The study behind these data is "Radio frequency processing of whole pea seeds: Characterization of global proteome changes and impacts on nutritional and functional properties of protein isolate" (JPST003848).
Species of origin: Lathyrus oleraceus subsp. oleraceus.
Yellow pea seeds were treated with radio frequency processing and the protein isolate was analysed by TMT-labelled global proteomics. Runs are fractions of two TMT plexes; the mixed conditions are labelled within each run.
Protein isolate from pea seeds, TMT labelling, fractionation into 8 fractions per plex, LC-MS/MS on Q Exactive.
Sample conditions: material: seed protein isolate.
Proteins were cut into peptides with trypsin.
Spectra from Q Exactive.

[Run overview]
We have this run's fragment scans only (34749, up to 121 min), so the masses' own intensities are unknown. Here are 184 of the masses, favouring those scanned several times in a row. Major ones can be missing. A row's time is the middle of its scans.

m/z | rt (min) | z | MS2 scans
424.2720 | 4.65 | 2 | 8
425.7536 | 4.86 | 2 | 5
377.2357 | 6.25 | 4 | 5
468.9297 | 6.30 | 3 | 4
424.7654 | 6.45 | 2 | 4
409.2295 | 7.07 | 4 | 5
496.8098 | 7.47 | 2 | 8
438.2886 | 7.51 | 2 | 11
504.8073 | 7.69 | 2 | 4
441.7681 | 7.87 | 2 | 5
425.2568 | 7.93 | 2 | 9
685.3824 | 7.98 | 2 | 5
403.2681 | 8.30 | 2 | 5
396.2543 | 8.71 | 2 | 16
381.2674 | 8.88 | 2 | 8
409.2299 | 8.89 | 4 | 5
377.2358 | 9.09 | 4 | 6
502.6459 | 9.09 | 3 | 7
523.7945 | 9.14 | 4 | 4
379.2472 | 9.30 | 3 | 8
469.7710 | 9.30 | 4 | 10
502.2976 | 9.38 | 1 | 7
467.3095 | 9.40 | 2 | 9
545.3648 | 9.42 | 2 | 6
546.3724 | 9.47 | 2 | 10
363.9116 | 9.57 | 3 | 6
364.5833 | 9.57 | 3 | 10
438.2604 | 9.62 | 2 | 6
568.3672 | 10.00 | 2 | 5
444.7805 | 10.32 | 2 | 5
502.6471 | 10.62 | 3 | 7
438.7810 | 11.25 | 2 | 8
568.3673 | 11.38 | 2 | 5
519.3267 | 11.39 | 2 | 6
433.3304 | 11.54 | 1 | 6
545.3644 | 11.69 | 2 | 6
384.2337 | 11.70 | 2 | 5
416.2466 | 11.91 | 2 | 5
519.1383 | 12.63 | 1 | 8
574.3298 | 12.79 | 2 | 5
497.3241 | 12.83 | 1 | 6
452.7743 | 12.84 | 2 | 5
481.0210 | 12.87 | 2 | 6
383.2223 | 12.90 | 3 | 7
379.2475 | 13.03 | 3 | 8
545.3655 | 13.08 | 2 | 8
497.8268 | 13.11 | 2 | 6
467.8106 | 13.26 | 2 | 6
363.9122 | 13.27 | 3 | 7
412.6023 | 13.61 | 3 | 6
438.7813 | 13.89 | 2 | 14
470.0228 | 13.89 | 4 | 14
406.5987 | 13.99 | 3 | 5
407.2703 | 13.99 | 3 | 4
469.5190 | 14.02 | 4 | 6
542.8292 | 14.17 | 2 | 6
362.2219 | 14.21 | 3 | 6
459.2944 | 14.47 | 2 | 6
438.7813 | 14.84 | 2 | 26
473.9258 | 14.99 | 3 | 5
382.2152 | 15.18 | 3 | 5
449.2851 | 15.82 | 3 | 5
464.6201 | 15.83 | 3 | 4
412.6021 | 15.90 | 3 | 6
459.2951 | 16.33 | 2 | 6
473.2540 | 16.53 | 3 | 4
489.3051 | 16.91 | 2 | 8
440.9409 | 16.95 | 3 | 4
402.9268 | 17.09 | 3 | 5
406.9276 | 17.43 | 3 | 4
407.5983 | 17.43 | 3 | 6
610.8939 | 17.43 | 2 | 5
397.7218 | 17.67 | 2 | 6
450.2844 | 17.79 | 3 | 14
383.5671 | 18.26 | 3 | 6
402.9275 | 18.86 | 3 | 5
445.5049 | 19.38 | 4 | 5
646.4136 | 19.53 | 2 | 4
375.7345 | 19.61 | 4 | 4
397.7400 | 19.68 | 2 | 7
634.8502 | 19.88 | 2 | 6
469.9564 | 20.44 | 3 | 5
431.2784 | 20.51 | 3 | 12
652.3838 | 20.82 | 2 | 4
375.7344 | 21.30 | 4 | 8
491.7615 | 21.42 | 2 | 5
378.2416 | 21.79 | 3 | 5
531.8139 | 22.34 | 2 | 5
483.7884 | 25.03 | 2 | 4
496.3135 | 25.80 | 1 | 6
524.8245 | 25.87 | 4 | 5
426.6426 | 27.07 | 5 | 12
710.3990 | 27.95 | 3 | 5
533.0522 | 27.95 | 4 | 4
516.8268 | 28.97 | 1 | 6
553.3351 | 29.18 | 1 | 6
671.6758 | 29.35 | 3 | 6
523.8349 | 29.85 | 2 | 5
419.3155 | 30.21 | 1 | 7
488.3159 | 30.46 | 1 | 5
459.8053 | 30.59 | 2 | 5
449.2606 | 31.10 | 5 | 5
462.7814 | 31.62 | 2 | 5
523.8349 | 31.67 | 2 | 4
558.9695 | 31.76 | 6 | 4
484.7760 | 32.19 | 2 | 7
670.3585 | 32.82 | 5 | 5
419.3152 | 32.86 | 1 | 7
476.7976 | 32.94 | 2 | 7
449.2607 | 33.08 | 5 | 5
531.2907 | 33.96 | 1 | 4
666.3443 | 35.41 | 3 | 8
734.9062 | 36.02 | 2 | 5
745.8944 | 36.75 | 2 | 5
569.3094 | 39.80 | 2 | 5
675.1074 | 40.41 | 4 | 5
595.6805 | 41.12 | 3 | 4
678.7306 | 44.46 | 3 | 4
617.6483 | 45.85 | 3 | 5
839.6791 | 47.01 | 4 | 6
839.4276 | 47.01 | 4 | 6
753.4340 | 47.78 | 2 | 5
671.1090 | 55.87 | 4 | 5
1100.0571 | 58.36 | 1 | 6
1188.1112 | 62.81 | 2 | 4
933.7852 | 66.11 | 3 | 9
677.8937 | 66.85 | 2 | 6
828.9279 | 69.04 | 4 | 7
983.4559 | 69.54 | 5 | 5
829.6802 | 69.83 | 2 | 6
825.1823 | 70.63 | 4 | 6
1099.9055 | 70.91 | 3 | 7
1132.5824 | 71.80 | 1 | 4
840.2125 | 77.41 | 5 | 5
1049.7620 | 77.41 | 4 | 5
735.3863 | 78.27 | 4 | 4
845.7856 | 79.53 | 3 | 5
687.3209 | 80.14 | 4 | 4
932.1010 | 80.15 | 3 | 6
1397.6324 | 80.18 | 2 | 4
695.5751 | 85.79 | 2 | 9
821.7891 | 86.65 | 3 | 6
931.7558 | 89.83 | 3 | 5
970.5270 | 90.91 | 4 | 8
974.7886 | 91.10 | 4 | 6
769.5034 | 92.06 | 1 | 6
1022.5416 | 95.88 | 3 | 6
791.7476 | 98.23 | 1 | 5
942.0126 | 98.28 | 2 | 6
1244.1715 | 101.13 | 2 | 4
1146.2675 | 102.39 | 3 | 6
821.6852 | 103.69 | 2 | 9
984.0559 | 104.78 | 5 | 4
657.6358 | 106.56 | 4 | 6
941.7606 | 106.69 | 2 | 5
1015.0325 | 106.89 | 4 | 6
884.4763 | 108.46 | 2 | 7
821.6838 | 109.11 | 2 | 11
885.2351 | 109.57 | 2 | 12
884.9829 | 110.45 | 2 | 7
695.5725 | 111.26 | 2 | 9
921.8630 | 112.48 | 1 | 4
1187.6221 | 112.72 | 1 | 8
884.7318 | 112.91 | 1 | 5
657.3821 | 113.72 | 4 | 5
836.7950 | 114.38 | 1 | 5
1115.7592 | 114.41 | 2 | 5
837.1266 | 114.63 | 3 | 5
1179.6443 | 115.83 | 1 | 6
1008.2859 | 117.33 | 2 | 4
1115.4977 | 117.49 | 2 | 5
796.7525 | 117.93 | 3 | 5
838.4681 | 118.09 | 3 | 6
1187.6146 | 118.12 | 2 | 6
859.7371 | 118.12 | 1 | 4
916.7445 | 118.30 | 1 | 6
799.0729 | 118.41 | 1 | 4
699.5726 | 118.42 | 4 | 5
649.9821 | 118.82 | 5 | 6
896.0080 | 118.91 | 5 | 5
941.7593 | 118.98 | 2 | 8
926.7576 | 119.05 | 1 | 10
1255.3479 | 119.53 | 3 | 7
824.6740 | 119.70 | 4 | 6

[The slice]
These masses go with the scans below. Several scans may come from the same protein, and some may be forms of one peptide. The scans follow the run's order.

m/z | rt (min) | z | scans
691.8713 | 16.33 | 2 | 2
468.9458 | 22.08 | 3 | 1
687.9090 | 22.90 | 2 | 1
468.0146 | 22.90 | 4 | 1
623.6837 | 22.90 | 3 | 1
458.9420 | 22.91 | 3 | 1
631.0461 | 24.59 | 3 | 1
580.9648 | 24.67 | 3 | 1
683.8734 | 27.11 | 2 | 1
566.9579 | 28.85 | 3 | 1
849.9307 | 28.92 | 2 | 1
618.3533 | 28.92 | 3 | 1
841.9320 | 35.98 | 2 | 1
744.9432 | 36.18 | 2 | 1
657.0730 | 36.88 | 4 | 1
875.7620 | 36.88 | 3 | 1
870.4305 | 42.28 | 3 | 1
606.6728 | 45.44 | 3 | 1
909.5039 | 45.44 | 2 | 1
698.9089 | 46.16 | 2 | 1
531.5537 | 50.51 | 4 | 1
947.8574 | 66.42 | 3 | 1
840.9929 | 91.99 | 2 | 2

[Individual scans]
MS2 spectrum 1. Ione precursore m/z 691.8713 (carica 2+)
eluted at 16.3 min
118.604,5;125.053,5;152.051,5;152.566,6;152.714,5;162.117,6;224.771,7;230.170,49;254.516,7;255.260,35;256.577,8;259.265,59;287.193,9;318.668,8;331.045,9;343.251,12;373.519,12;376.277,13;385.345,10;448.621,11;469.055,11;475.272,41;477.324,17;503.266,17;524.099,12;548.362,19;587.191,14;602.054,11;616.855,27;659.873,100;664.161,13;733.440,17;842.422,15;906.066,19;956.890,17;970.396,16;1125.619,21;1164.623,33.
Peaks accounted for: 376.277 (y1 +K[TMT6plex]), 477.324 (y2 +T), 548.362 (y3 +A), 733.440 (y5 +GQ), 287.193 (b1 +[TMT6plex]-G), 503.266 (b3 +SE), 842.422 (b7-CH4SO), 475.272 (a3), 659.873 (prec-CH4SO++), 230.170 (tag ion)
Candidate peptides:
  [TMT6plex]-GSEM[Oxidation]GQATK[TMT6plex] (prob. 0.99)

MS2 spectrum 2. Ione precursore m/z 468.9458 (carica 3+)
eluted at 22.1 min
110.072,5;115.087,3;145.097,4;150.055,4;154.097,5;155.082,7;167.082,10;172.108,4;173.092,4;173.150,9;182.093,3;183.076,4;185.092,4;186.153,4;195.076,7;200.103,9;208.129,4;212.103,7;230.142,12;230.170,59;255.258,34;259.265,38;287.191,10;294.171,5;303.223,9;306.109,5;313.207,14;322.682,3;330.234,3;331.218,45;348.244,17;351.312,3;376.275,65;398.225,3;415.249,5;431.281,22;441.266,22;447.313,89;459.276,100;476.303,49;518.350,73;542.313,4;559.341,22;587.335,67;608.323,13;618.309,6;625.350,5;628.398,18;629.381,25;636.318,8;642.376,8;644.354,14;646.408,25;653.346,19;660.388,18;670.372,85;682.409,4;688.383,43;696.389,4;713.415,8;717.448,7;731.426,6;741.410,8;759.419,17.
Peaks accounted for: 376.275 (y1 +K[TMT6plex]), 447.313 (y2 +A), 518.350 (y3 +A), 646.408 (y4 +Q), 717.448 (y5 +A), 331.218 (b1 +[TMT6plex]-T), 459.276 (b2 +Q), 587.335 (b3 +Q), 688.383 (b4 +T), 759.419 (b5 +A), 628.398 (y4-H2O), 629.381 (y4-NH3), 441.266 (b2-H2O), 670.372 (b4-H2O), 741.410 (b5-H2O), 303.223 (a1), 431.281 (a2), 559.341 (a3), 660.388 (a4), 731.426 (a5), 145.097 (internal TA-CO), 155.082 (internal TA-H2O), 172.108 (internal AQ-CO), 173.092 (internal TA), 200.103 (internal AQ), 230.170 (tag ion)
Candidate peptides:
  [TMT6plex]-TQQTAQAAK[TMT6plex] (prob. 0.99)

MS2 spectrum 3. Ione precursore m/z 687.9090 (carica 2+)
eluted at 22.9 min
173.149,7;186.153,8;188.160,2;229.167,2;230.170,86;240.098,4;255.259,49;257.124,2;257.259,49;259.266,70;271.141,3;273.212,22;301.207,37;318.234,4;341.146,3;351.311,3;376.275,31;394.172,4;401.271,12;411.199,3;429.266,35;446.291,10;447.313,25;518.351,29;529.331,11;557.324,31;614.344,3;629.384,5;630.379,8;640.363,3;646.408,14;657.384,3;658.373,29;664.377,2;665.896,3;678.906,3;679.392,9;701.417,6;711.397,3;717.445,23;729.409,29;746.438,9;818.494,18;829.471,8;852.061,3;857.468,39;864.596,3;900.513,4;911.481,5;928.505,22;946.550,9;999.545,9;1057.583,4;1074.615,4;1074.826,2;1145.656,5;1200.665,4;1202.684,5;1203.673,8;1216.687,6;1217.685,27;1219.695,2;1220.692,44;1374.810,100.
Peaks accounted for: 376.275 (y1 +K[TMT6plex]), 447.313 (y2 +A), 518.351 (y3 +A), 646.408 (y4 +Q), 717.445 (y5 +A), 818.494 (y6 +T), 946.550 (y7 +Q), 1074.615 (y8 +Q), 301.207 (b1 +[TMT6plex]-A), 429.266 (b2 +Q), 557.324 (b3 +Q), 658.373 (b4 +T), 729.409 (b5 +A), 857.468 (b6 +Q), 928.505 (b7 +A), 999.545 (b8 +A), 629.384 (y4-NH3), 1057.583 (y8-NH3), 640.363 (b4-H2O), 711.397 (b5-H2O), 911.481 (b7-NH3), 273.212 (a1), 401.271 (a2), 529.331 (a3), 630.379 (a4), 701.417 (a5), 829.471 (a6), 900.513 (a7), 678.906 (prec-H2O++), 679.392 (prec-NH3++), 1374.810 (prec), 257.124 (internal QQ), 271.141 (internal AQA), 230.170 (tag ion)
Candidate peptides:
  [TMT6plex]-AQQTAQAAK[TMT6plex] (prob. 0.99)

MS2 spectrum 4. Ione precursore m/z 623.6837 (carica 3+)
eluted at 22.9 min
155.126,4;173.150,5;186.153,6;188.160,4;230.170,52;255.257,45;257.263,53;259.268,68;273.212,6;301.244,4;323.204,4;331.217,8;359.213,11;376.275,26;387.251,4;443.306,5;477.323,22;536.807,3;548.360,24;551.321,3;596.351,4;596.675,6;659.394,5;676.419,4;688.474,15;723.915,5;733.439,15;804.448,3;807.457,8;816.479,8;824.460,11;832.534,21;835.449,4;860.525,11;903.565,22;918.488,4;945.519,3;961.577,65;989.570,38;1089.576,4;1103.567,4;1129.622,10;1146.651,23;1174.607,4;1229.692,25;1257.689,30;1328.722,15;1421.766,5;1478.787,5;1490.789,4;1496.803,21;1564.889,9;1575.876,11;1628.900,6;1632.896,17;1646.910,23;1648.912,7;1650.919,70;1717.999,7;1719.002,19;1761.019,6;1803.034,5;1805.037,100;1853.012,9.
Relative to scan 1, the neutral mass is about 486.30 Da heavier. The peaks in common include that scan's y1, y2, y3 and y5. Moved by the same mass: that scan's b3 to 989.570 (b5 here).
Peaks accounted for: 376.275 (y1 +K[TMT6plex]), 477.323 (y2 +T), 548.360 (y3 +A), 676.419 (y4 +Q), 733.439 (y5 +G), 359.213 (b1 +[TMT6plex]-E), 387.251 (b3++ +K[TMT6plex]G), 860.525 (b4 +S), 989.570 (b5 +E), 659.394 (y4-NH3), 816.479 (y6-CH4SO), 945.519 (y7-CH4SO), 1089.576 (y9-CH4SO), 1129.622 (b7-CH4SO), 1257.689 (b8-CH4SO), 1328.722 (b9-CH4SO), 331.217 (a1), 688.474 (a2), 832.534 (a4), 961.577 (a5), 230.170 (tag ion)
Candidate peptides:
  [TMT6plex]-EK[TMT6plex]GSEM[Oxidation]GQATK[TMT6plex] (prob. 0.99)

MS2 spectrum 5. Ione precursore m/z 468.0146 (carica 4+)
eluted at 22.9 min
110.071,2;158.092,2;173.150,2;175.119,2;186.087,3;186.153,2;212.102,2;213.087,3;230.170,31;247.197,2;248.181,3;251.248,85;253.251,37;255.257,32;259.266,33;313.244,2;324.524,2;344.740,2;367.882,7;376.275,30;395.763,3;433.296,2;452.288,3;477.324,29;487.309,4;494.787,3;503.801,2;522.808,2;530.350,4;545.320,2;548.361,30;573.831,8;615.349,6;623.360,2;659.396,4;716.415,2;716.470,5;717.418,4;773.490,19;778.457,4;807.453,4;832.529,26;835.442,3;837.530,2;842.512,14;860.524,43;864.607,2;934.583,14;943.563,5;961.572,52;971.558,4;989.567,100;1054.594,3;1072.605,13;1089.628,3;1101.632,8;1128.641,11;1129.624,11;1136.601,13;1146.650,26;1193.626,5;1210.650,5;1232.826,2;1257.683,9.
Same neutral mass as scan 4, in a different charge state and at about the same time. The peaks in common include scan 4's b4, b5, y1, y2 and y3.
Peaks accounted for: 376.275 (y1 +K[TMT6plex]), 477.324 (y2 +T), 548.361 (y3 +A), 716.470 (b2 +[TMT6plex]-EK[TMT6plex]), 773.490 (b3 +G), 860.524 (b4 +S), 989.567 (b5 +E), 1136.601 (b6 +M[Oxidation]), 1193.626 (b7 +G), 530.350 (y3-H2O), 659.396 (y4-NH3), 716.415 (y5-NH3), 842.512 (b4-H2O), 971.558 (b5-H2O), 1072.605 (b6-CH4SO), 1129.624 (b7-CH4SO), 1257.683 (b8-CH4SO), 832.529 (a4), 961.572 (a5), 230.170 (tag ion)
Candidate peptides:
  [TMT6plex]-EK[TMT6plex]GSEM[Oxidation]GQATK[TMT6plex] (prob. 0.99)

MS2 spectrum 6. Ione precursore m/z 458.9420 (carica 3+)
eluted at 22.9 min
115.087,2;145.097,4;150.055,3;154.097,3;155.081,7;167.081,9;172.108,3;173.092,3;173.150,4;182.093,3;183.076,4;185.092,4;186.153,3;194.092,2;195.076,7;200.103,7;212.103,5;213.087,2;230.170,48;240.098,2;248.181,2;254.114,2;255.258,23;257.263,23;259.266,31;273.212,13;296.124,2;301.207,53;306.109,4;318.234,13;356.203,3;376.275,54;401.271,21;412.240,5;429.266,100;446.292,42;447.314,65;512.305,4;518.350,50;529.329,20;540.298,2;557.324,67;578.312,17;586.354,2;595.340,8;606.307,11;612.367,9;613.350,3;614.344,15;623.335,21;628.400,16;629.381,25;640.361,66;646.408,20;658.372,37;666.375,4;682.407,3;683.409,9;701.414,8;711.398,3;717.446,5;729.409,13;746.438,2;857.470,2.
Same neutral mass as scan 3, at another charge and at about the same time. Recurring here: that scan's b4, b5, b6, y1, y2, y3, y4 and y5.
Peaks accounted for: 376.275 (y1 +K[TMT6plex]), 447.314 (y2 +A), 518.350 (y3 +A), 646.408 (y4 +Q), 717.446 (y5 +A), 301.207 (b1 +[TMT6plex]-A), 429.266 (b2 +Q), 557.324 (b3 +Q), 658.372 (b4 +T), 729.409 (b5 +A), 857.470 (b6 +Q), 628.400 (y4-H2O), 629.381 (y4-NH3), 412.240 (b2-NH3), 540.298 (b3-NH3), 640.361 (b4-H2O), 711.398 (b5-H2O), 273.212 (a1), 401.271 (a2), 529.329 (a3), 701.414 (a5), 145.097 (internal TA-CO), 155.081 (internal TA-H2O), 172.108 (internal AQ-CO), 173.092 (internal TA), 200.103 (internal AQ), 230.170 (tag ion)
Candidate peptides:
  [TMT6plex]-AQQTAQAAK[TMT6plex] (prob. 0.99)

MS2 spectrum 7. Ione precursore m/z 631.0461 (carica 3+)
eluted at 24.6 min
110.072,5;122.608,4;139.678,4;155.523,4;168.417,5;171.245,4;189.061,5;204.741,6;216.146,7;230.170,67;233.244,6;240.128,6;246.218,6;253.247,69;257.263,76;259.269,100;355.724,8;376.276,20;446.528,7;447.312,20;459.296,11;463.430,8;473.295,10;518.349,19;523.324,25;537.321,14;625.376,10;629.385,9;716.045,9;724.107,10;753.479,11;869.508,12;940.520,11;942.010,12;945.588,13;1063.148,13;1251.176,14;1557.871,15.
Relative to scan 2, the neutral mass is about 486.30 Da heavier. Shared peaks include that scan's y1, y2 and y3.
Peaks accounted for: 376.276 (y1 +K[TMT6plex]), 447.312 (y2 +A), 518.349 (y3 +A), 473.295 (b4++), 537.321 (b5++ +Q), 629.385 (y4-NH3), 625.376 (prec-NH3+++), 230.170 (tag ion)
Candidate peptides:
  [TMT6plex]-EK[TMT6plex]TQQTAQAAK[TMT6plex] (prob. 0.99)

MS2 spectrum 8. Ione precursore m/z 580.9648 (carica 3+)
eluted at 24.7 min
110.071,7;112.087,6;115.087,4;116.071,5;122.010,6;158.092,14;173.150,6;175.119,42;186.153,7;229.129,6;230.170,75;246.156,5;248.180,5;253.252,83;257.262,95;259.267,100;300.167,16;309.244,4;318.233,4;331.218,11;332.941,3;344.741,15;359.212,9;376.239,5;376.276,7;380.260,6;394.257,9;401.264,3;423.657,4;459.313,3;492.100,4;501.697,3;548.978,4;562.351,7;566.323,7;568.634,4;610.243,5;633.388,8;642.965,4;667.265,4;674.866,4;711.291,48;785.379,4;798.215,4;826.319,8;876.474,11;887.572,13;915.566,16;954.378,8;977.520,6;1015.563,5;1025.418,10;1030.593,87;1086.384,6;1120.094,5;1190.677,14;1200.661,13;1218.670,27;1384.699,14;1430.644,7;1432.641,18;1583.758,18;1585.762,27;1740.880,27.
Peaks accounted for: 175.119 (y1 +R), 246.156 (y2 +A), 610.243 (y5 +SC[+45.9877]Q), 711.291 (y6 +T), 826.319 (y7 +D), 954.378 (y8 +Q), 1025.418 (y9 +A), 359.212 (b1 +[+229.1629]-E), 394.257 (b3++ +K[+229.1629]A), 915.566 (b4 +Q), 1030.593 (b5 +D), 566.323 (b6++ +T), 1218.670 (b7 +S), 158.092 (y1-NH3), 229.129 (y2-NH3), 1200.661 (b7-H2O), 331.218 (a1), 887.572 (a4), 1190.677 (a7), 1740.880 (prec), 112.087 (imm. R-NH3), 230.170 (tag ion)
Candidate peptides:
  [+229.1629]-EK[+229.1629]AQDTSC[+45.9877]QAR (prob. 0.90)

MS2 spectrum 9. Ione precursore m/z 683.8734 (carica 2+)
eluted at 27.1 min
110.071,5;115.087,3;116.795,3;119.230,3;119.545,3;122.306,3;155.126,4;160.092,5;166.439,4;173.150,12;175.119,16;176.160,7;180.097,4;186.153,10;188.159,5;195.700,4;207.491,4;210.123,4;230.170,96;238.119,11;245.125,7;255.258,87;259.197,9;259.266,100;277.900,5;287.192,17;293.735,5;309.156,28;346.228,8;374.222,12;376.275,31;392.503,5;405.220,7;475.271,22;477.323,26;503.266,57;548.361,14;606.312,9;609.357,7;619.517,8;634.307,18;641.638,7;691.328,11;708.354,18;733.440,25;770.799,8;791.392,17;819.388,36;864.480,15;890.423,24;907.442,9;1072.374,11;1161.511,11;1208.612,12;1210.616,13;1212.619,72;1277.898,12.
Compared with scan 1, the neutral mass is about 16.00 Da lighter. Recurring here: scan 1's b1, b3, y1, y2, y3 and y5.
Peaks accounted for: 376.275 (y1 +K[TMT6plex]), 477.323 (y2 +T), 548.361 (y3 +A), 733.440 (y5 +GQ), 864.480 (y6 +M), 287.192 (b1 +[TMT6plex]-G), 374.222 (b2 +S), 503.266 (b3 +E), 634.307 (b4 +M), 691.328 (b5 +G), 819.388 (b6 +Q), 890.423 (b7 +A), 259.197 (a1), 346.228 (a2), 475.271 (a3), 606.312 (a4), 791.392 (a6), 230.170 (tag ion)
Candidate peptides:
  [TMT6plex]-GSEMGQATK[TMT6plex] (prob. 0.99)

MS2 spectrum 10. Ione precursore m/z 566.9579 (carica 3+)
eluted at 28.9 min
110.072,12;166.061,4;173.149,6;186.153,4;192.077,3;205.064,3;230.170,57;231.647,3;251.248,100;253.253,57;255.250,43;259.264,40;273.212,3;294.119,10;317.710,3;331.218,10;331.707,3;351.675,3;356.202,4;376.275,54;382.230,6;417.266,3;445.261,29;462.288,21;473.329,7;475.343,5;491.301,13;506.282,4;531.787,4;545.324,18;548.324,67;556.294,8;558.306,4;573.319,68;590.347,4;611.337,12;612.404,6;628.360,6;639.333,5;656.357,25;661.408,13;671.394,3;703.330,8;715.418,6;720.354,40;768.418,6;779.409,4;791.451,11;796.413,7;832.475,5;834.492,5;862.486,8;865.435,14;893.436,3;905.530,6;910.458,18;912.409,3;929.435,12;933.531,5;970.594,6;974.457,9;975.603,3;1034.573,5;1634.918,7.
Peaks accounted for: 376.275 (y1 +K[TMT6plex]), 491.301 (y2 +D), 548.324 (y3 +G), 661.408 (y4 +I), 832.475 (y6 +GN), 331.218 (b1 +[TMT6plex]-T), 445.261 (b2 +N), 573.319 (b3 +Q), 720.354 (b4 +M[Oxidation]), 556.294 (b3-NH3), 656.357 (b4-CH4SO), 703.330 (b4-NH3), 974.457 (b7-CH4SO), 417.266 (a2), 545.324 (a3), 230.170 (tag ion)
Candidate peptides:
  [TMT6plex]-TNQM[Oxidation]M[Oxidation]GNIGDK[TMT6plex] (prob. 0.99)

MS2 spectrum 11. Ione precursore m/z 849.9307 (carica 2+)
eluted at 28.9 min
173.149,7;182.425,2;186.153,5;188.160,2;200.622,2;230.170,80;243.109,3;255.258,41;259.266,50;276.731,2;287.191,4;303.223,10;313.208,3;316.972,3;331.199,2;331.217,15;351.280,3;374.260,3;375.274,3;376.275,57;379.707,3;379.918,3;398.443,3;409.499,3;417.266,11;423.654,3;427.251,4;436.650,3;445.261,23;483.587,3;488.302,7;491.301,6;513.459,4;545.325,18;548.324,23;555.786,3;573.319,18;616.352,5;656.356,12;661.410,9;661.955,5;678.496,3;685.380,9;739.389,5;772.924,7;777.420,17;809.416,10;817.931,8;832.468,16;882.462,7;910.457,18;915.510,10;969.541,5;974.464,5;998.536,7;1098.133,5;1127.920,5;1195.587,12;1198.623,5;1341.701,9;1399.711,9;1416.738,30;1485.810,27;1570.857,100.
The same neutral mass as scan 10, in a different charge state and at about the same time. The peaks in common include scan 10's b1, b2, b3, y1, y2, y3, y4 and y6.
Peaks accounted for: 376.275 (y1 +K[TMT6plex]), 491.301 (y2 +D), 548.324 (y3 +G), 661.410 (y4 +I), 832.468 (y6 +GN), 331.217 (b1 +[TMT6plex]-T), 445.261 (b2 +N), 573.319 (b3 +Q), 915.510 (y7-CH4SO), 427.251 (b2-H2O), 656.356 (b4-CH4SO), 303.223 (a1), 417.266 (a2), 545.325 (a3), 817.931 (prec-CH4SO++), 230.170 (tag ion)
Candidate peptides:
  [TMT6plex]-TNQM[Oxidation]M[Oxidation]GNIGDK[TMT6plex] (prob. 0.99)

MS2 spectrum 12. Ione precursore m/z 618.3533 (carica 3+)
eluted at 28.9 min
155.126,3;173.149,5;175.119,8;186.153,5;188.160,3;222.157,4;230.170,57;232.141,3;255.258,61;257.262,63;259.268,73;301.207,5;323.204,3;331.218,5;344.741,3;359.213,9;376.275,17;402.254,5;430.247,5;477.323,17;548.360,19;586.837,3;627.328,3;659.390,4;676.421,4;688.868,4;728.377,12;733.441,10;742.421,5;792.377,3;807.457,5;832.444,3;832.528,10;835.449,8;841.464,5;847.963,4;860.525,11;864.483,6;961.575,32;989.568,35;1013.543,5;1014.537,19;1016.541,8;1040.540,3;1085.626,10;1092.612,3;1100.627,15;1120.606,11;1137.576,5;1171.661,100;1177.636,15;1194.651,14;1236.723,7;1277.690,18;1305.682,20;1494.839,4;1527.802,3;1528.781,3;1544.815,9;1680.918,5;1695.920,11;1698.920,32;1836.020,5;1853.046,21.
Relative to scan 4, this peptide measures about 15.99 Da lighter. The peaks in common include that scan's b1, b4, b5, y1, y2, y3, y4 and y5.
Peaks accounted for: 376.275 (y1 +K[TMT6plex]), 477.323 (y2 +T), 548.360 (y3 +A), 676.421 (y4 +Q), 733.441 (y5 +G), 864.483 (y6 +M), 1137.576 (y9 +GSE), 1494.839 (y10 +K[TMT6plex]), 359.213 (b1 +[TMT6plex]-E), 860.525 (b4 +K[TMT6plex]GS), 989.568 (b5 +E), 1120.606 (b6 +M), 1177.636 (b7 +G), 1305.682 (b8 +Q), 688.868 (b9++ +A), 659.390 (y4-NH3), 331.218 (a1), 832.528 (a4), 961.575 (a5), 1092.612 (a6), 1277.690 (a8), 1853.046 (prec), 230.170 (tag ion)
Candidate peptides:
  [TMT6plex]-EK[TMT6plex]GSEMGQATK[TMT6plex] (prob. 0.99)

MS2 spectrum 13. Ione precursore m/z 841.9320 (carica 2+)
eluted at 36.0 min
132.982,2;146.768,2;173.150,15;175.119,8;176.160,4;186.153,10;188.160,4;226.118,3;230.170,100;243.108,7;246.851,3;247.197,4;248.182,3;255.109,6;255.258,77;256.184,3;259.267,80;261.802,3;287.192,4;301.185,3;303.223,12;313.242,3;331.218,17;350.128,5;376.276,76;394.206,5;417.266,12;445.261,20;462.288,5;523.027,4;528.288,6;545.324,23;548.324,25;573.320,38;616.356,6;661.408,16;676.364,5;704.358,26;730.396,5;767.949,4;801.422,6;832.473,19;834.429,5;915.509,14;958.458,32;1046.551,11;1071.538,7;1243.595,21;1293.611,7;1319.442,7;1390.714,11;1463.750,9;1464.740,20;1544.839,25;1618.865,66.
Relative to scan 11, this peptide measures about 16.00 Da lighter. The peaks in common include that scan's b1, b2, b3, y1, y3, y4 and y6.
Peaks accounted for: 376.276 (y1 +K[TMT6plex]), 548.324 (y3 +GD), 661.408 (y4 +I), 832.473 (y6 +GN), 331.218 (b1 +[TMT6plex]-T), 445.261 (b2 +N), 573.320 (b3 +Q), 704.358 (b4 +M), 915.509 (y7-CH4SO), 1046.551 (y8-CH4SO), 958.458 (b7-CH4SO), 1243.595 (b10-CH4SO), 303.223 (a1), 417.266 (a2), 545.324 (a3), 676.364 (a4), 230.170 (tag ion)
Candidate peptides:
  [TMT6plex]-TNQMM[Oxidation]GNIGDK[TMT6plex] (prob. 0.98)

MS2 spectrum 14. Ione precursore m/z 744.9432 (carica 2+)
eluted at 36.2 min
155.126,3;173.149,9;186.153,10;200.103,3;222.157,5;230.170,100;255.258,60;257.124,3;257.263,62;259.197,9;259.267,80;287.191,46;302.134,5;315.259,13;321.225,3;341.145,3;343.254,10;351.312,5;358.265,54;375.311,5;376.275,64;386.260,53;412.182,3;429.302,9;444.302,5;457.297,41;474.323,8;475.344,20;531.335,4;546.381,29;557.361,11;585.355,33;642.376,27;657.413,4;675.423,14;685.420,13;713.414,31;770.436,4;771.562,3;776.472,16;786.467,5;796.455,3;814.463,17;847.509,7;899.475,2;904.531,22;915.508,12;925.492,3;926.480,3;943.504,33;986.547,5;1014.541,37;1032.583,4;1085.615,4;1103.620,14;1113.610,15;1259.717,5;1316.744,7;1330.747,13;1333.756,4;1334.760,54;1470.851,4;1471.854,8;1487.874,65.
Peaks accounted for: 376.275 (y1 +K[TMT6plex]), 475.344 (y2 +V), 546.381 (y3 +A), 675.423 (y4 +E), 776.472 (y5 +T), 847.509 (y6 +A), 904.531 (y7 +G), 1032.583 (y8 +Q), 1103.620 (y9 +A), 287.191 (b1 +[TMT6plex]-G), 386.260 (b2 +V), 457.297 (b3 +A), 585.355 (b4 +Q), 642.376 (b5 +G), 713.414 (b6 +A), 814.463 (b7 +T), 943.504 (b8 +E), 1014.541 (b9 +A), 1113.610 (b10 +V), 657.413 (y4-H2O), 1085.615 (y9-H2O), 796.455 (b7-H2O), 925.492 (b8-H2O), 926.480 (b8-NH3), 259.197 (a1), 358.265 (a2), 429.302 (a3), 557.361 (a4), 685.420 (a6), 786.467 (a7), 915.508 (a8), 986.547 (a9), 200.103 (internal AQ), 257.124 (internal AQG), 302.134 (internal ATE), 230.170 (tag ion)
Candidate peptides:
  [TMT6plex]-GVAQGATEAVK[TMT6plex] (prob. 0.99)

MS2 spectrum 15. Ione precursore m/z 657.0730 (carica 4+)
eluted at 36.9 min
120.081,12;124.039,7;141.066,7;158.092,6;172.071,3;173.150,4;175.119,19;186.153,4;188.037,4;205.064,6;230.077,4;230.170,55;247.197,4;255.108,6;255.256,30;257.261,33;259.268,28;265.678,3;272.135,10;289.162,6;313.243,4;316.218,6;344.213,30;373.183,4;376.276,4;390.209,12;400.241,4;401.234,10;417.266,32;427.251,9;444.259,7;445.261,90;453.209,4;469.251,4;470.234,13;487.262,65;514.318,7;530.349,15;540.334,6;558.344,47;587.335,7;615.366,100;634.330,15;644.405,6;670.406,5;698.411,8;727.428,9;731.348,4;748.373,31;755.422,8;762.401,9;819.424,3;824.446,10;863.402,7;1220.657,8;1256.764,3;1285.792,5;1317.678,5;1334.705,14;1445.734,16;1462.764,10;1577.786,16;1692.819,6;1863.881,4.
Peaks accounted for: 175.119 (y1 +R), 289.162 (y2 +N), 390.209 (y3 +T), 487.262 (y4 +P), 634.330 (y5 +F), 748.373 (y6 +N), 863.402 (y7 +D), 1220.657 (y8 +K[TMT6plex]), 1334.705 (y9 +N), 1462.764 (y10 +Q), 1577.786 (y11 +D), 1692.819 (y12 +D), 1863.881 (y14 +GN), 344.213 (b1 +[TMT6plex]-N), 445.261 (b2 +T), 558.344 (b3 +L), 615.366 (b4 +G), 762.401 (b5 +M[Oxidation]), 819.424 (b6 +G), 158.092 (y1-NH3), 272.135 (y2-NH3), 373.183 (y3-NH3), 469.251 (y4-H2O), 470.234 (y4-NH3), 731.348 (y6-NH3), 1317.678 (y9-NH3), 1445.734 (y10-NH3), 427.251 (b2-H2O), 540.334 (b3-H2O), 755.422 (b6-CH4SO), 316.218 (a1), 417.266 (a2), 530.349 (a3), 172.071 (internal GN), 205.064 (internal GM[Oxidation]), 230.077 (internal ND), 587.335 (internal NK[TMT6plex]D), 120.081 (imm. F), 230.170 (tag ion)
Candidate peptides:
  [TMT6plex]-NTLGM[Oxidation]GNDDQNK[TMT6plex]DNFPTNR (prob. 0.99)

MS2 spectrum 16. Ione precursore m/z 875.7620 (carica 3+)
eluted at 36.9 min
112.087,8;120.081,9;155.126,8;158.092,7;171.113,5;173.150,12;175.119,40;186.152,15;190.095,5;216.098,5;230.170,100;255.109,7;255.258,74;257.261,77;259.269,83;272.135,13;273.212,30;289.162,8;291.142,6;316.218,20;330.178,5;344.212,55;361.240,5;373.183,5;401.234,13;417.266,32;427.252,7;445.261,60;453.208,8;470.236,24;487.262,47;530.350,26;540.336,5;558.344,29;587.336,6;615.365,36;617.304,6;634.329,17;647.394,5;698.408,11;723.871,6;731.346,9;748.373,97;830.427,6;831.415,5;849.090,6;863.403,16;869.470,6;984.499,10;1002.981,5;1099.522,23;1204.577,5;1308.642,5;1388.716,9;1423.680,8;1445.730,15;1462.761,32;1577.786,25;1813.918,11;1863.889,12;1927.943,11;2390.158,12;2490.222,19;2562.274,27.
The same neutral mass as scan 15, at another charge and at about the same time. Shared peaks include scan 15's y2, y4, y5, y6, y7, y10, y11 and y14.
Peaks accounted for: 175.119 (y1 +R), 289.162 (y2 +N), 487.262 (y4 +PT), 634.329 (y5 +F), 748.373 (y6 +N), 863.403 (y7 +D), 1462.761 (y10 +QNK[TMT6plex]), 1577.786 (y11 +D), 1863.889 (y14 +GND), 344.212 (b1 +[TMT6plex]-N), 445.261 (b2 +T), 558.344 (b3 +L), 615.365 (b4 +G), 158.092 (y1-NH3), 272.135 (y2-NH3), 373.183 (y3-NH3), 470.236 (y4-NH3), 617.304 (y5-NH3), 731.346 (y6-NH3), 1445.730 (y10-NH3), 427.252 (b2-H2O), 540.336 (b3-H2O), 698.408 (b5-CH4SO), 869.470 (b7-CH4SO), 984.499 (b8-CH4SO), 1099.522 (b9-CH4SO), 1813.918 (b13-CH4SO), 1927.943 (b14-CH4SO), 316.218 (a1), 417.266 (a2), 530.350 (a3), 171.113 (internal LG), 216.098 (internal TN), 587.336 (internal NK[TMT6plex]D), 112.087 (imm. R-NH3), 120.081 (imm. F), 230.170 (tag ion)
Candidate peptides:
  [TMT6plex]-NTLGM[Oxidation]GNDDQNK[TMT6plex]DNFPTNR (prob. 0.99)

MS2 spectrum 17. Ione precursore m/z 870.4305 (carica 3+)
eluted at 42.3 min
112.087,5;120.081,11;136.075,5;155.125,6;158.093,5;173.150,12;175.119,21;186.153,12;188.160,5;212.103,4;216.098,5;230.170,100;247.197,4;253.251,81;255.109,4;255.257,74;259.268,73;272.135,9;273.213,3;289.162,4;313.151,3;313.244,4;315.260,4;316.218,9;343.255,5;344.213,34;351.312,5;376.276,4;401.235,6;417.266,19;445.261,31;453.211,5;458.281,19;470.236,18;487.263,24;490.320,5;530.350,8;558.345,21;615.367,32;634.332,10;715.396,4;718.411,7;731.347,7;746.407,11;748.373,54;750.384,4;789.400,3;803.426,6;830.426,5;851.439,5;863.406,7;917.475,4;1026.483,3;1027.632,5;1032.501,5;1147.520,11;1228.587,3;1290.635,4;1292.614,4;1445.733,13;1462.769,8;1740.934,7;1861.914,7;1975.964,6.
Compared with scan 15, the neutral mass is about 15.99 Da lighter. Recurring here: scan 15's b4, y1, y2, y4, y5, y6, y7 and y10. Moved by the same mass: scan 15's b5 to 746.407, b6 to 803.426.
Peaks accounted for: 175.119 (y1 +R), 289.162 (y2 +N), 487.263 (y4 +PT), 634.332 (y5 +F), 748.373 (y6 +N), 863.406 (y7 +D), 1462.769 (y10 +QNK[TMT6plex]), 789.400 (y11++ +D), 1026.483 (y16++), 344.213 (b1 +[TMT6plex]-N), 445.261 (b2 +T), 558.345 (b3 +L), 615.367 (b4 +G), 746.407 (b5 +M), 803.426 (b6 +G), 917.475 (b7 +N), 1032.501 (b8 +D), 1147.520 (b9 +D), 1861.914 (b13), 1975.964 (b14 +N), 158.093 (y1-NH3), 272.135 (y2-NH3), 470.236 (y4-NH3), 731.347 (y6-NH3), 1445.733 (y10-NH3), 316.218 (a1), 417.266 (a2), 530.350 (a3), 718.411 (a5), 216.098 (internal TN), 313.151 (internal PTN), 715.396 (internal DQNK[TMT6plex]), 112.087 (imm. R-NH3), 120.081 (imm. F), 230.170 (tag ion)
Candidate peptides:
  [TMT6plex]-NTLGMGNDDQNK[TMT6plex]DNFPTNR (prob. 0.99)

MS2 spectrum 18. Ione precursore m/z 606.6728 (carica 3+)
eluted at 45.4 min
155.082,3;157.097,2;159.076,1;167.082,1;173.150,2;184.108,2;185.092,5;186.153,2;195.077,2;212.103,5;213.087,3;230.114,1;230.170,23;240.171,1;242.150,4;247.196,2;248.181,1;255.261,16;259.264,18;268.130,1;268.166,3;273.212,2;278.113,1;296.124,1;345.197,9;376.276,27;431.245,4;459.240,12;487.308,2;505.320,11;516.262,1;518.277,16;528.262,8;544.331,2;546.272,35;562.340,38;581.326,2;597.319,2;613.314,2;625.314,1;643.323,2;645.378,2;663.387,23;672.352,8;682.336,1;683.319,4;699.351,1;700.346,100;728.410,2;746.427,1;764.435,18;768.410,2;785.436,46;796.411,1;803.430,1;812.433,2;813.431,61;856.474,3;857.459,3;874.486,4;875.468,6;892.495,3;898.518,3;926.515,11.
Peaks accounted for: 376.276 (y1 +K[TMT6plex]), 505.320 (y2 +E), 562.340 (y3 +G), 663.387 (y4 +T), 764.435 (y5 +T), 892.495 (y6 +Q), 345.197 (b1 +[TMT6plex]-D), 459.240 (b2 +N), 546.272 (b3 +S), 643.323 (b4 +P), 700.346 (b5 +G), 813.431 (b6 +L), 926.515 (b7 +L), 487.308 (y2-H2O), 544.331 (y3-H2O), 645.378 (y4-H2O), 746.427 (y5-H2O), 874.486 (y6-H2O), 875.468 (y6-NH3), 728.410 (y12-H2O++), 528.262 (b3-H2O), 625.314 (b4-H2O), 682.336 (b5-H2O), 683.319 (b5-NH3), 796.411 (b6-NH3), 431.245 (a2), 518.277 (a3), 672.352 (a5), 785.436 (a6), 898.518 (a7), 155.082 (internal PG), 157.097 (internal SP-CO), 159.076 (internal TG), 167.082 (internal SP-H2O), 185.092 (internal SP), 212.103 (internal QT-H2O), 230.114 (internal QT), 242.150 (internal LQ), 268.166 (internal PGL), 230.170 (tag ion)
Candidate peptides:
  [TMT6plex]-DNSPGLLQTTGEK[TMT6plex] (prob. 0.99)

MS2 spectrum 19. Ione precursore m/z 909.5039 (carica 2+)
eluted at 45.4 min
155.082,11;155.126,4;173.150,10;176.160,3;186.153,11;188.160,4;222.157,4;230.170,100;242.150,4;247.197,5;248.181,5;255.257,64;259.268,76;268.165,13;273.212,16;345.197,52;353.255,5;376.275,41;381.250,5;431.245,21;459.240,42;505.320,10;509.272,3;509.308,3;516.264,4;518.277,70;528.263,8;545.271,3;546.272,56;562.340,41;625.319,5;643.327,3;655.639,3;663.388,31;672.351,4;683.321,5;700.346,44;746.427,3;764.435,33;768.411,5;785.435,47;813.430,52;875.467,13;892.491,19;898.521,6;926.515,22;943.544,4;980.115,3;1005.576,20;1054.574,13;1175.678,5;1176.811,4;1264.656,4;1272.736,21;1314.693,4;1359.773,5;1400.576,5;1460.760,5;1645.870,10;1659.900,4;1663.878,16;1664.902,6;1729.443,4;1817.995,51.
The same neutral mass as scan 18, in a different charge state and at about the same time. Shared peaks include that scan's b6, b7, y1, y2, y3, y4, y5 and y6.
Peaks accounted for: 376.275 (y1 +K[TMT6plex]), 505.320 (y2 +E), 562.340 (y3 +G), 663.388 (y4 +T), 764.435 (y5 +T), 892.491 (y6 +Q), 1005.576 (y7 +L), 1175.678 (y9 +GL), 1272.736 (y10 +P), 1359.773 (y11 +S), 345.197 (b1 +[TMT6plex]-D), 459.240 (b2 +N), 546.272 (b3 +S), 643.327 (b4 +P), 700.346 (b5 +G), 813.430 (b6 +L), 926.515 (b7 +L), 1054.574 (b8 +Q), 746.427 (y5-H2O), 875.467 (y6-NH3), 528.263 (b3-H2O), 625.319 (b4-H2O), 683.321 (b5-NH3), 431.245 (a2), 518.277 (a3), 672.351 (a5), 785.435 (a6), 898.521 (a7), 1817.995 (prec), 155.082 (internal PG), 242.150 (internal LQ), 268.165 (internal PGL), 381.250 (internal PGLL), 509.308 (internal PGLLQ), 230.170 (tag ion)
Candidate peptides:
  [TMT6plex]-DNSPGLLQTTGEK[TMT6plex] (prob. 0.99)

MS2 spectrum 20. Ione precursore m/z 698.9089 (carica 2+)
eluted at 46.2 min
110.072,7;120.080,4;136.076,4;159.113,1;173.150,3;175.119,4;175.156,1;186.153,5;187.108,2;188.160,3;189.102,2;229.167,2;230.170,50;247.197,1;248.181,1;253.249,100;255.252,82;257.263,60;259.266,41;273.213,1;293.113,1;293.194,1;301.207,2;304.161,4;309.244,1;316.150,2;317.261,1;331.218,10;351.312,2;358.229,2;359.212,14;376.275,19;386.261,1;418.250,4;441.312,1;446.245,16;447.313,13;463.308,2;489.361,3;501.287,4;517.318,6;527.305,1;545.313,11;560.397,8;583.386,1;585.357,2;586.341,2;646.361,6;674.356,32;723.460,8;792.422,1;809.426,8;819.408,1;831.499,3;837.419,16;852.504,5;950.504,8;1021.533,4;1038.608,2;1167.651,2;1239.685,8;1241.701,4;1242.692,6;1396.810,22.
Peaks accounted for: 376.275 (y1 +K[TMT6plex]), 447.313 (y2 +A), 560.397 (y3 +L), 723.460 (y4 +Y), 852.504 (y5 +E), 1038.608 (y7 +SV), 359.212 (b1 +[TMT6plex]-E), 446.245 (b2 +S), 545.313 (b3 +V), 674.356 (b4 +E), 837.419 (b5 +Y), 950.504 (b6 +L), 1021.533 (b7 +A), 527.305 (b3-H2O), 819.408 (b5-H2O), 331.218 (a1), 418.250 (a2), 517.318 (a3), 646.361 (a4), 809.426 (a5), 1396.810 (prec), 316.150 (internal SVE), 136.076 (imm. Y), 230.170 (tag ion)
Candidate peptides:
  [TMT6plex]-ESVEYLAK[TMT6plex] (prob. 0.99)

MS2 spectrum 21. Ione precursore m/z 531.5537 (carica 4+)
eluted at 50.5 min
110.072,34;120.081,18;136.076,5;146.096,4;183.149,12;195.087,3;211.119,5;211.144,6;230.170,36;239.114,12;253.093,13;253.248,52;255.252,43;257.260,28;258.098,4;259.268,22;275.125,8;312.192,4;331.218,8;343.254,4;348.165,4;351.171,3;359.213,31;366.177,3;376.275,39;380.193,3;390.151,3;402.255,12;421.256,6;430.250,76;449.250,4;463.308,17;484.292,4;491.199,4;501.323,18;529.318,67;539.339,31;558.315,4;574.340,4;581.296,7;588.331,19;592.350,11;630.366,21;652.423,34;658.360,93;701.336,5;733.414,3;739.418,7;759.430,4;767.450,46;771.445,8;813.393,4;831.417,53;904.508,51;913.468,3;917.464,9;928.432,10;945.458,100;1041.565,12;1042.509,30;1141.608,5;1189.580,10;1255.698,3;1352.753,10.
Peaks accounted for: 376.275 (y1 +K[TMT6plex]), 539.339 (y2 +Y), 652.423 (y3 +L), 767.450 (y4 +D), 904.508 (y5 +H), 1041.565 (y6 +H), 1255.698 (y8 +LT), 1352.753 (y9 +P), 359.213 (b1 +[TMT6plex]-E), 430.250 (b2 +A), 529.318 (b3 +V), 658.360 (b4 +E), 771.445 (b5 +L), 331.218 (a1), 402.255 (a2), 501.323 (a3), 630.366 (a4), 183.149 (internal LP-CO), 211.119 (internal TH-CO), 211.144 (internal LP), 239.114 (internal TH), 253.093 (internal HD), 275.125 (internal HH), 312.192 (internal PLT), 366.177 (internal HDL), 390.151 (internal HHD), 449.250 (internal PLTH), 491.199 (internal THHD), 701.336 (internal PLTHHD), 110.072 (imm. H), 136.076 (imm. Y), 230.170 (tag ion)
Candidate peptides:
  [TMT6plex]-EAVELPLTHHDLYK[TMT6plex] (prob. 0.99)

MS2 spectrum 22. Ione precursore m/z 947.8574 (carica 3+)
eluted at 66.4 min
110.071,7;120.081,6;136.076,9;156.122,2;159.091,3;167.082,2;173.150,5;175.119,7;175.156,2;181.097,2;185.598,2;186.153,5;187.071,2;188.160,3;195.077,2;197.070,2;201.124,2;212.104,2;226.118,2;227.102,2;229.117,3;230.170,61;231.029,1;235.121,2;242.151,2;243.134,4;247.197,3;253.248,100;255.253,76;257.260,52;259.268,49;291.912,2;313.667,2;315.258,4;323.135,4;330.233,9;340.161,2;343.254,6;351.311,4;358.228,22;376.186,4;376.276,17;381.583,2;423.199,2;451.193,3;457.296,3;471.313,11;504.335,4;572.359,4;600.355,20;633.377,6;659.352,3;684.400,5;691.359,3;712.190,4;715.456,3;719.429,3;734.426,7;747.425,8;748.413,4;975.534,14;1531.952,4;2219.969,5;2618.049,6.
Peaks accounted for: 376.276 (y1 +K[TMT6plex]), 504.335 (y2 +Q), 633.377 (y3 +E), 684.400 (y7++), 358.228 (b1 +[TMT6plex]-Q), 471.313 (b2 +L), 600.355 (b3 +E), 747.425 (b4 +F), 975.534 (b6 +ID), 330.233 (a1), 572.359 (a3), 719.429 (a4), 376.186 (internal FID), 120.081 (imm. F), 136.076 (imm. Y), 230.170 (tag ion)
Candidate peptides:
  [TMT6plex]-QLEFIDIQEEYVK[TMT6plex]DEQK[TMT6plex] (prob. 0.99)

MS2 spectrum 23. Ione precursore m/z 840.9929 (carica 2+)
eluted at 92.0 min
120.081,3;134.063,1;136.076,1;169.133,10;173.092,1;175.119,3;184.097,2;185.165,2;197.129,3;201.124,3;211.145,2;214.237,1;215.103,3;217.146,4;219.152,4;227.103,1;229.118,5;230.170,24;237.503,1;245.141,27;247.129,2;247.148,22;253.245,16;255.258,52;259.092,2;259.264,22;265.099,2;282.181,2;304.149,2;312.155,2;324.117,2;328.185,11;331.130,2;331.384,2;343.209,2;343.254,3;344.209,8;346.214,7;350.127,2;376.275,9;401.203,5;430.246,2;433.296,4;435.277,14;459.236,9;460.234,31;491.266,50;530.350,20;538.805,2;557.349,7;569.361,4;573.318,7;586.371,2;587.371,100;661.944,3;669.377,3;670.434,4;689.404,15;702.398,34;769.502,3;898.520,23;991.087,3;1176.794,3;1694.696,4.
Peaks accounted for: none made
Candidate peptides: no peptide assigned

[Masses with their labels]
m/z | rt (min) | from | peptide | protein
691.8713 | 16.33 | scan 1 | [TMT6plex]-GSEM[Oxidation]GQATK[TMT6plex] | Uncharacterized protein (A0A9D4W108)
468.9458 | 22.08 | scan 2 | [TMT6plex]-TQQTAQAAK[TMT6plex] | Uncharacterized protein (A0A9D4W108)
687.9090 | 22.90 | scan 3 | [TMT6plex]-AQQTAQAAK[TMT6plex] | Uncharacterized protein (A0A9D4W108)
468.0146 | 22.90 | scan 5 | [TMT6plex]-EK[TMT6plex]GSEM[Oxidation]GQATK[TMT6plex] | Uncharacterized protein (A0A9D4W108)
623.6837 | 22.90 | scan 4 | [TMT6plex]-EK[TMT6plex]GSEM[Oxidation]GQATK[TMT6plex] | Uncharacterized protein (A0A9D4W108)
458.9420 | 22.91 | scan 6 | [TMT6plex]-AQQTAQAAK[TMT6plex] | Uncharacterized protein (A0A9D4W108)
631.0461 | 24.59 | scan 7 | [TMT6plex]-EK[TMT6plex]TQQTAQAAK[TMT6plex] | Uncharacterized protein (A0A9D4W108)
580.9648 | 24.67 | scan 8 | [+229.1629]-EK[+229.1629]AQDTSC[+45.9877]QAR | Uncharacterized protein (A0A9D4W108)
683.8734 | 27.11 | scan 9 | [TMT6plex]-GSEMGQATK[TMT6plex] | Uncharacterized protein (A0A9D4W108)
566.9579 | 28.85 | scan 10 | [TMT6plex]-TNQM[Oxidation]M[Oxidation]GNIGDK[TMT6plex] | Uncharacterized protein (A0A9D4W108)
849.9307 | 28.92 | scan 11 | [TMT6plex]-TNQM[Oxidation]M[Oxidation]GNIGDK[TMT6plex] | Uncharacterized protein (A0A9D4W108)
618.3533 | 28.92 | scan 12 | [TMT6plex]-EK[TMT6plex]GSEMGQATK[TMT6plex] | Uncharacterized protein (A0A9D4W108)
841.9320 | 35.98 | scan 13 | [TMT6plex]-TNQMM[Oxidation]GNIGDK[TMT6plex] | Uncharacterized protein (A0A9D4W108)
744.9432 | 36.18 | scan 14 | [TMT6plex]-GVAQGATEAVK[TMT6plex] | Uncharacterized protein (A0A9D4W108)
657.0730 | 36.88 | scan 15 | [TMT6plex]-NTLGM[Oxidation]GNDDQNK[TMT6plex]DNFPTNR | a variant or close relative of Uncharacterized protein (A0A9D4W108)
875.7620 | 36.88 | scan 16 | [TMT6plex]-NTLGM[Oxidation]GNDDQNK[TMT6plex]DNFPTNR | a variant or close relative of Uncharacterized protein (A0A9D4W108)
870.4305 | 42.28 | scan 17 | [TMT6plex]-NTLGMGNDDQNK[TMT6plex]DNFPTNR | a variant or close relative of Uncharacterized protein (A0A9D4W108)
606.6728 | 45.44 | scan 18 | [TMT6plex]-DNSPGLLQTTGEK[TMT6plex] | Uncharacterized protein (A0A9D4W108)
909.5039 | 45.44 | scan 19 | [TMT6plex]-DNSPGLLQTTGEK[TMT6plex] | Uncharacterized protein (A0A9D4W108)
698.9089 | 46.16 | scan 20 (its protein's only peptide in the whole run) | [TMT6plex]-ESVEYLAK[TMT6plex] | Water stress and hypersensitive response domain-containing protein (A0A9D4XVY5) (rests on one peptide)
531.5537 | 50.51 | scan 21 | [TMT6plex]-EAVELPLTHHDLYK[TMT6plex] | 26S proteasome regulatory subunit 6B homolog (A0A9D4WV34)
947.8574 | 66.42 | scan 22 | [TMT6plex]-QLEFIDIQEEYVK[TMT6plex]DEQK[TMT6plex] | 26S proteasome regulatory subunit 6B homolog (A0A9D4WV34)
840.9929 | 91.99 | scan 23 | unknown | -

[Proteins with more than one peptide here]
- Scans 1, 2, 3, 4, 5, 6, 7, 8, 9, 10, 11, 12, 13, 14, 15, 16, 17, 18 and 19: 10 peptides of Uncharacterized protein (KIW84_077064, A0A9D4W108) or of its close relatives.
- Scans 21 and 22: 2 peptides of 26S proteasome regulatory subunit 6B homolog (KIW84_054213, A0A9D4WV34). These scans cover residues 50-66 and 179-192 of its 418 residues.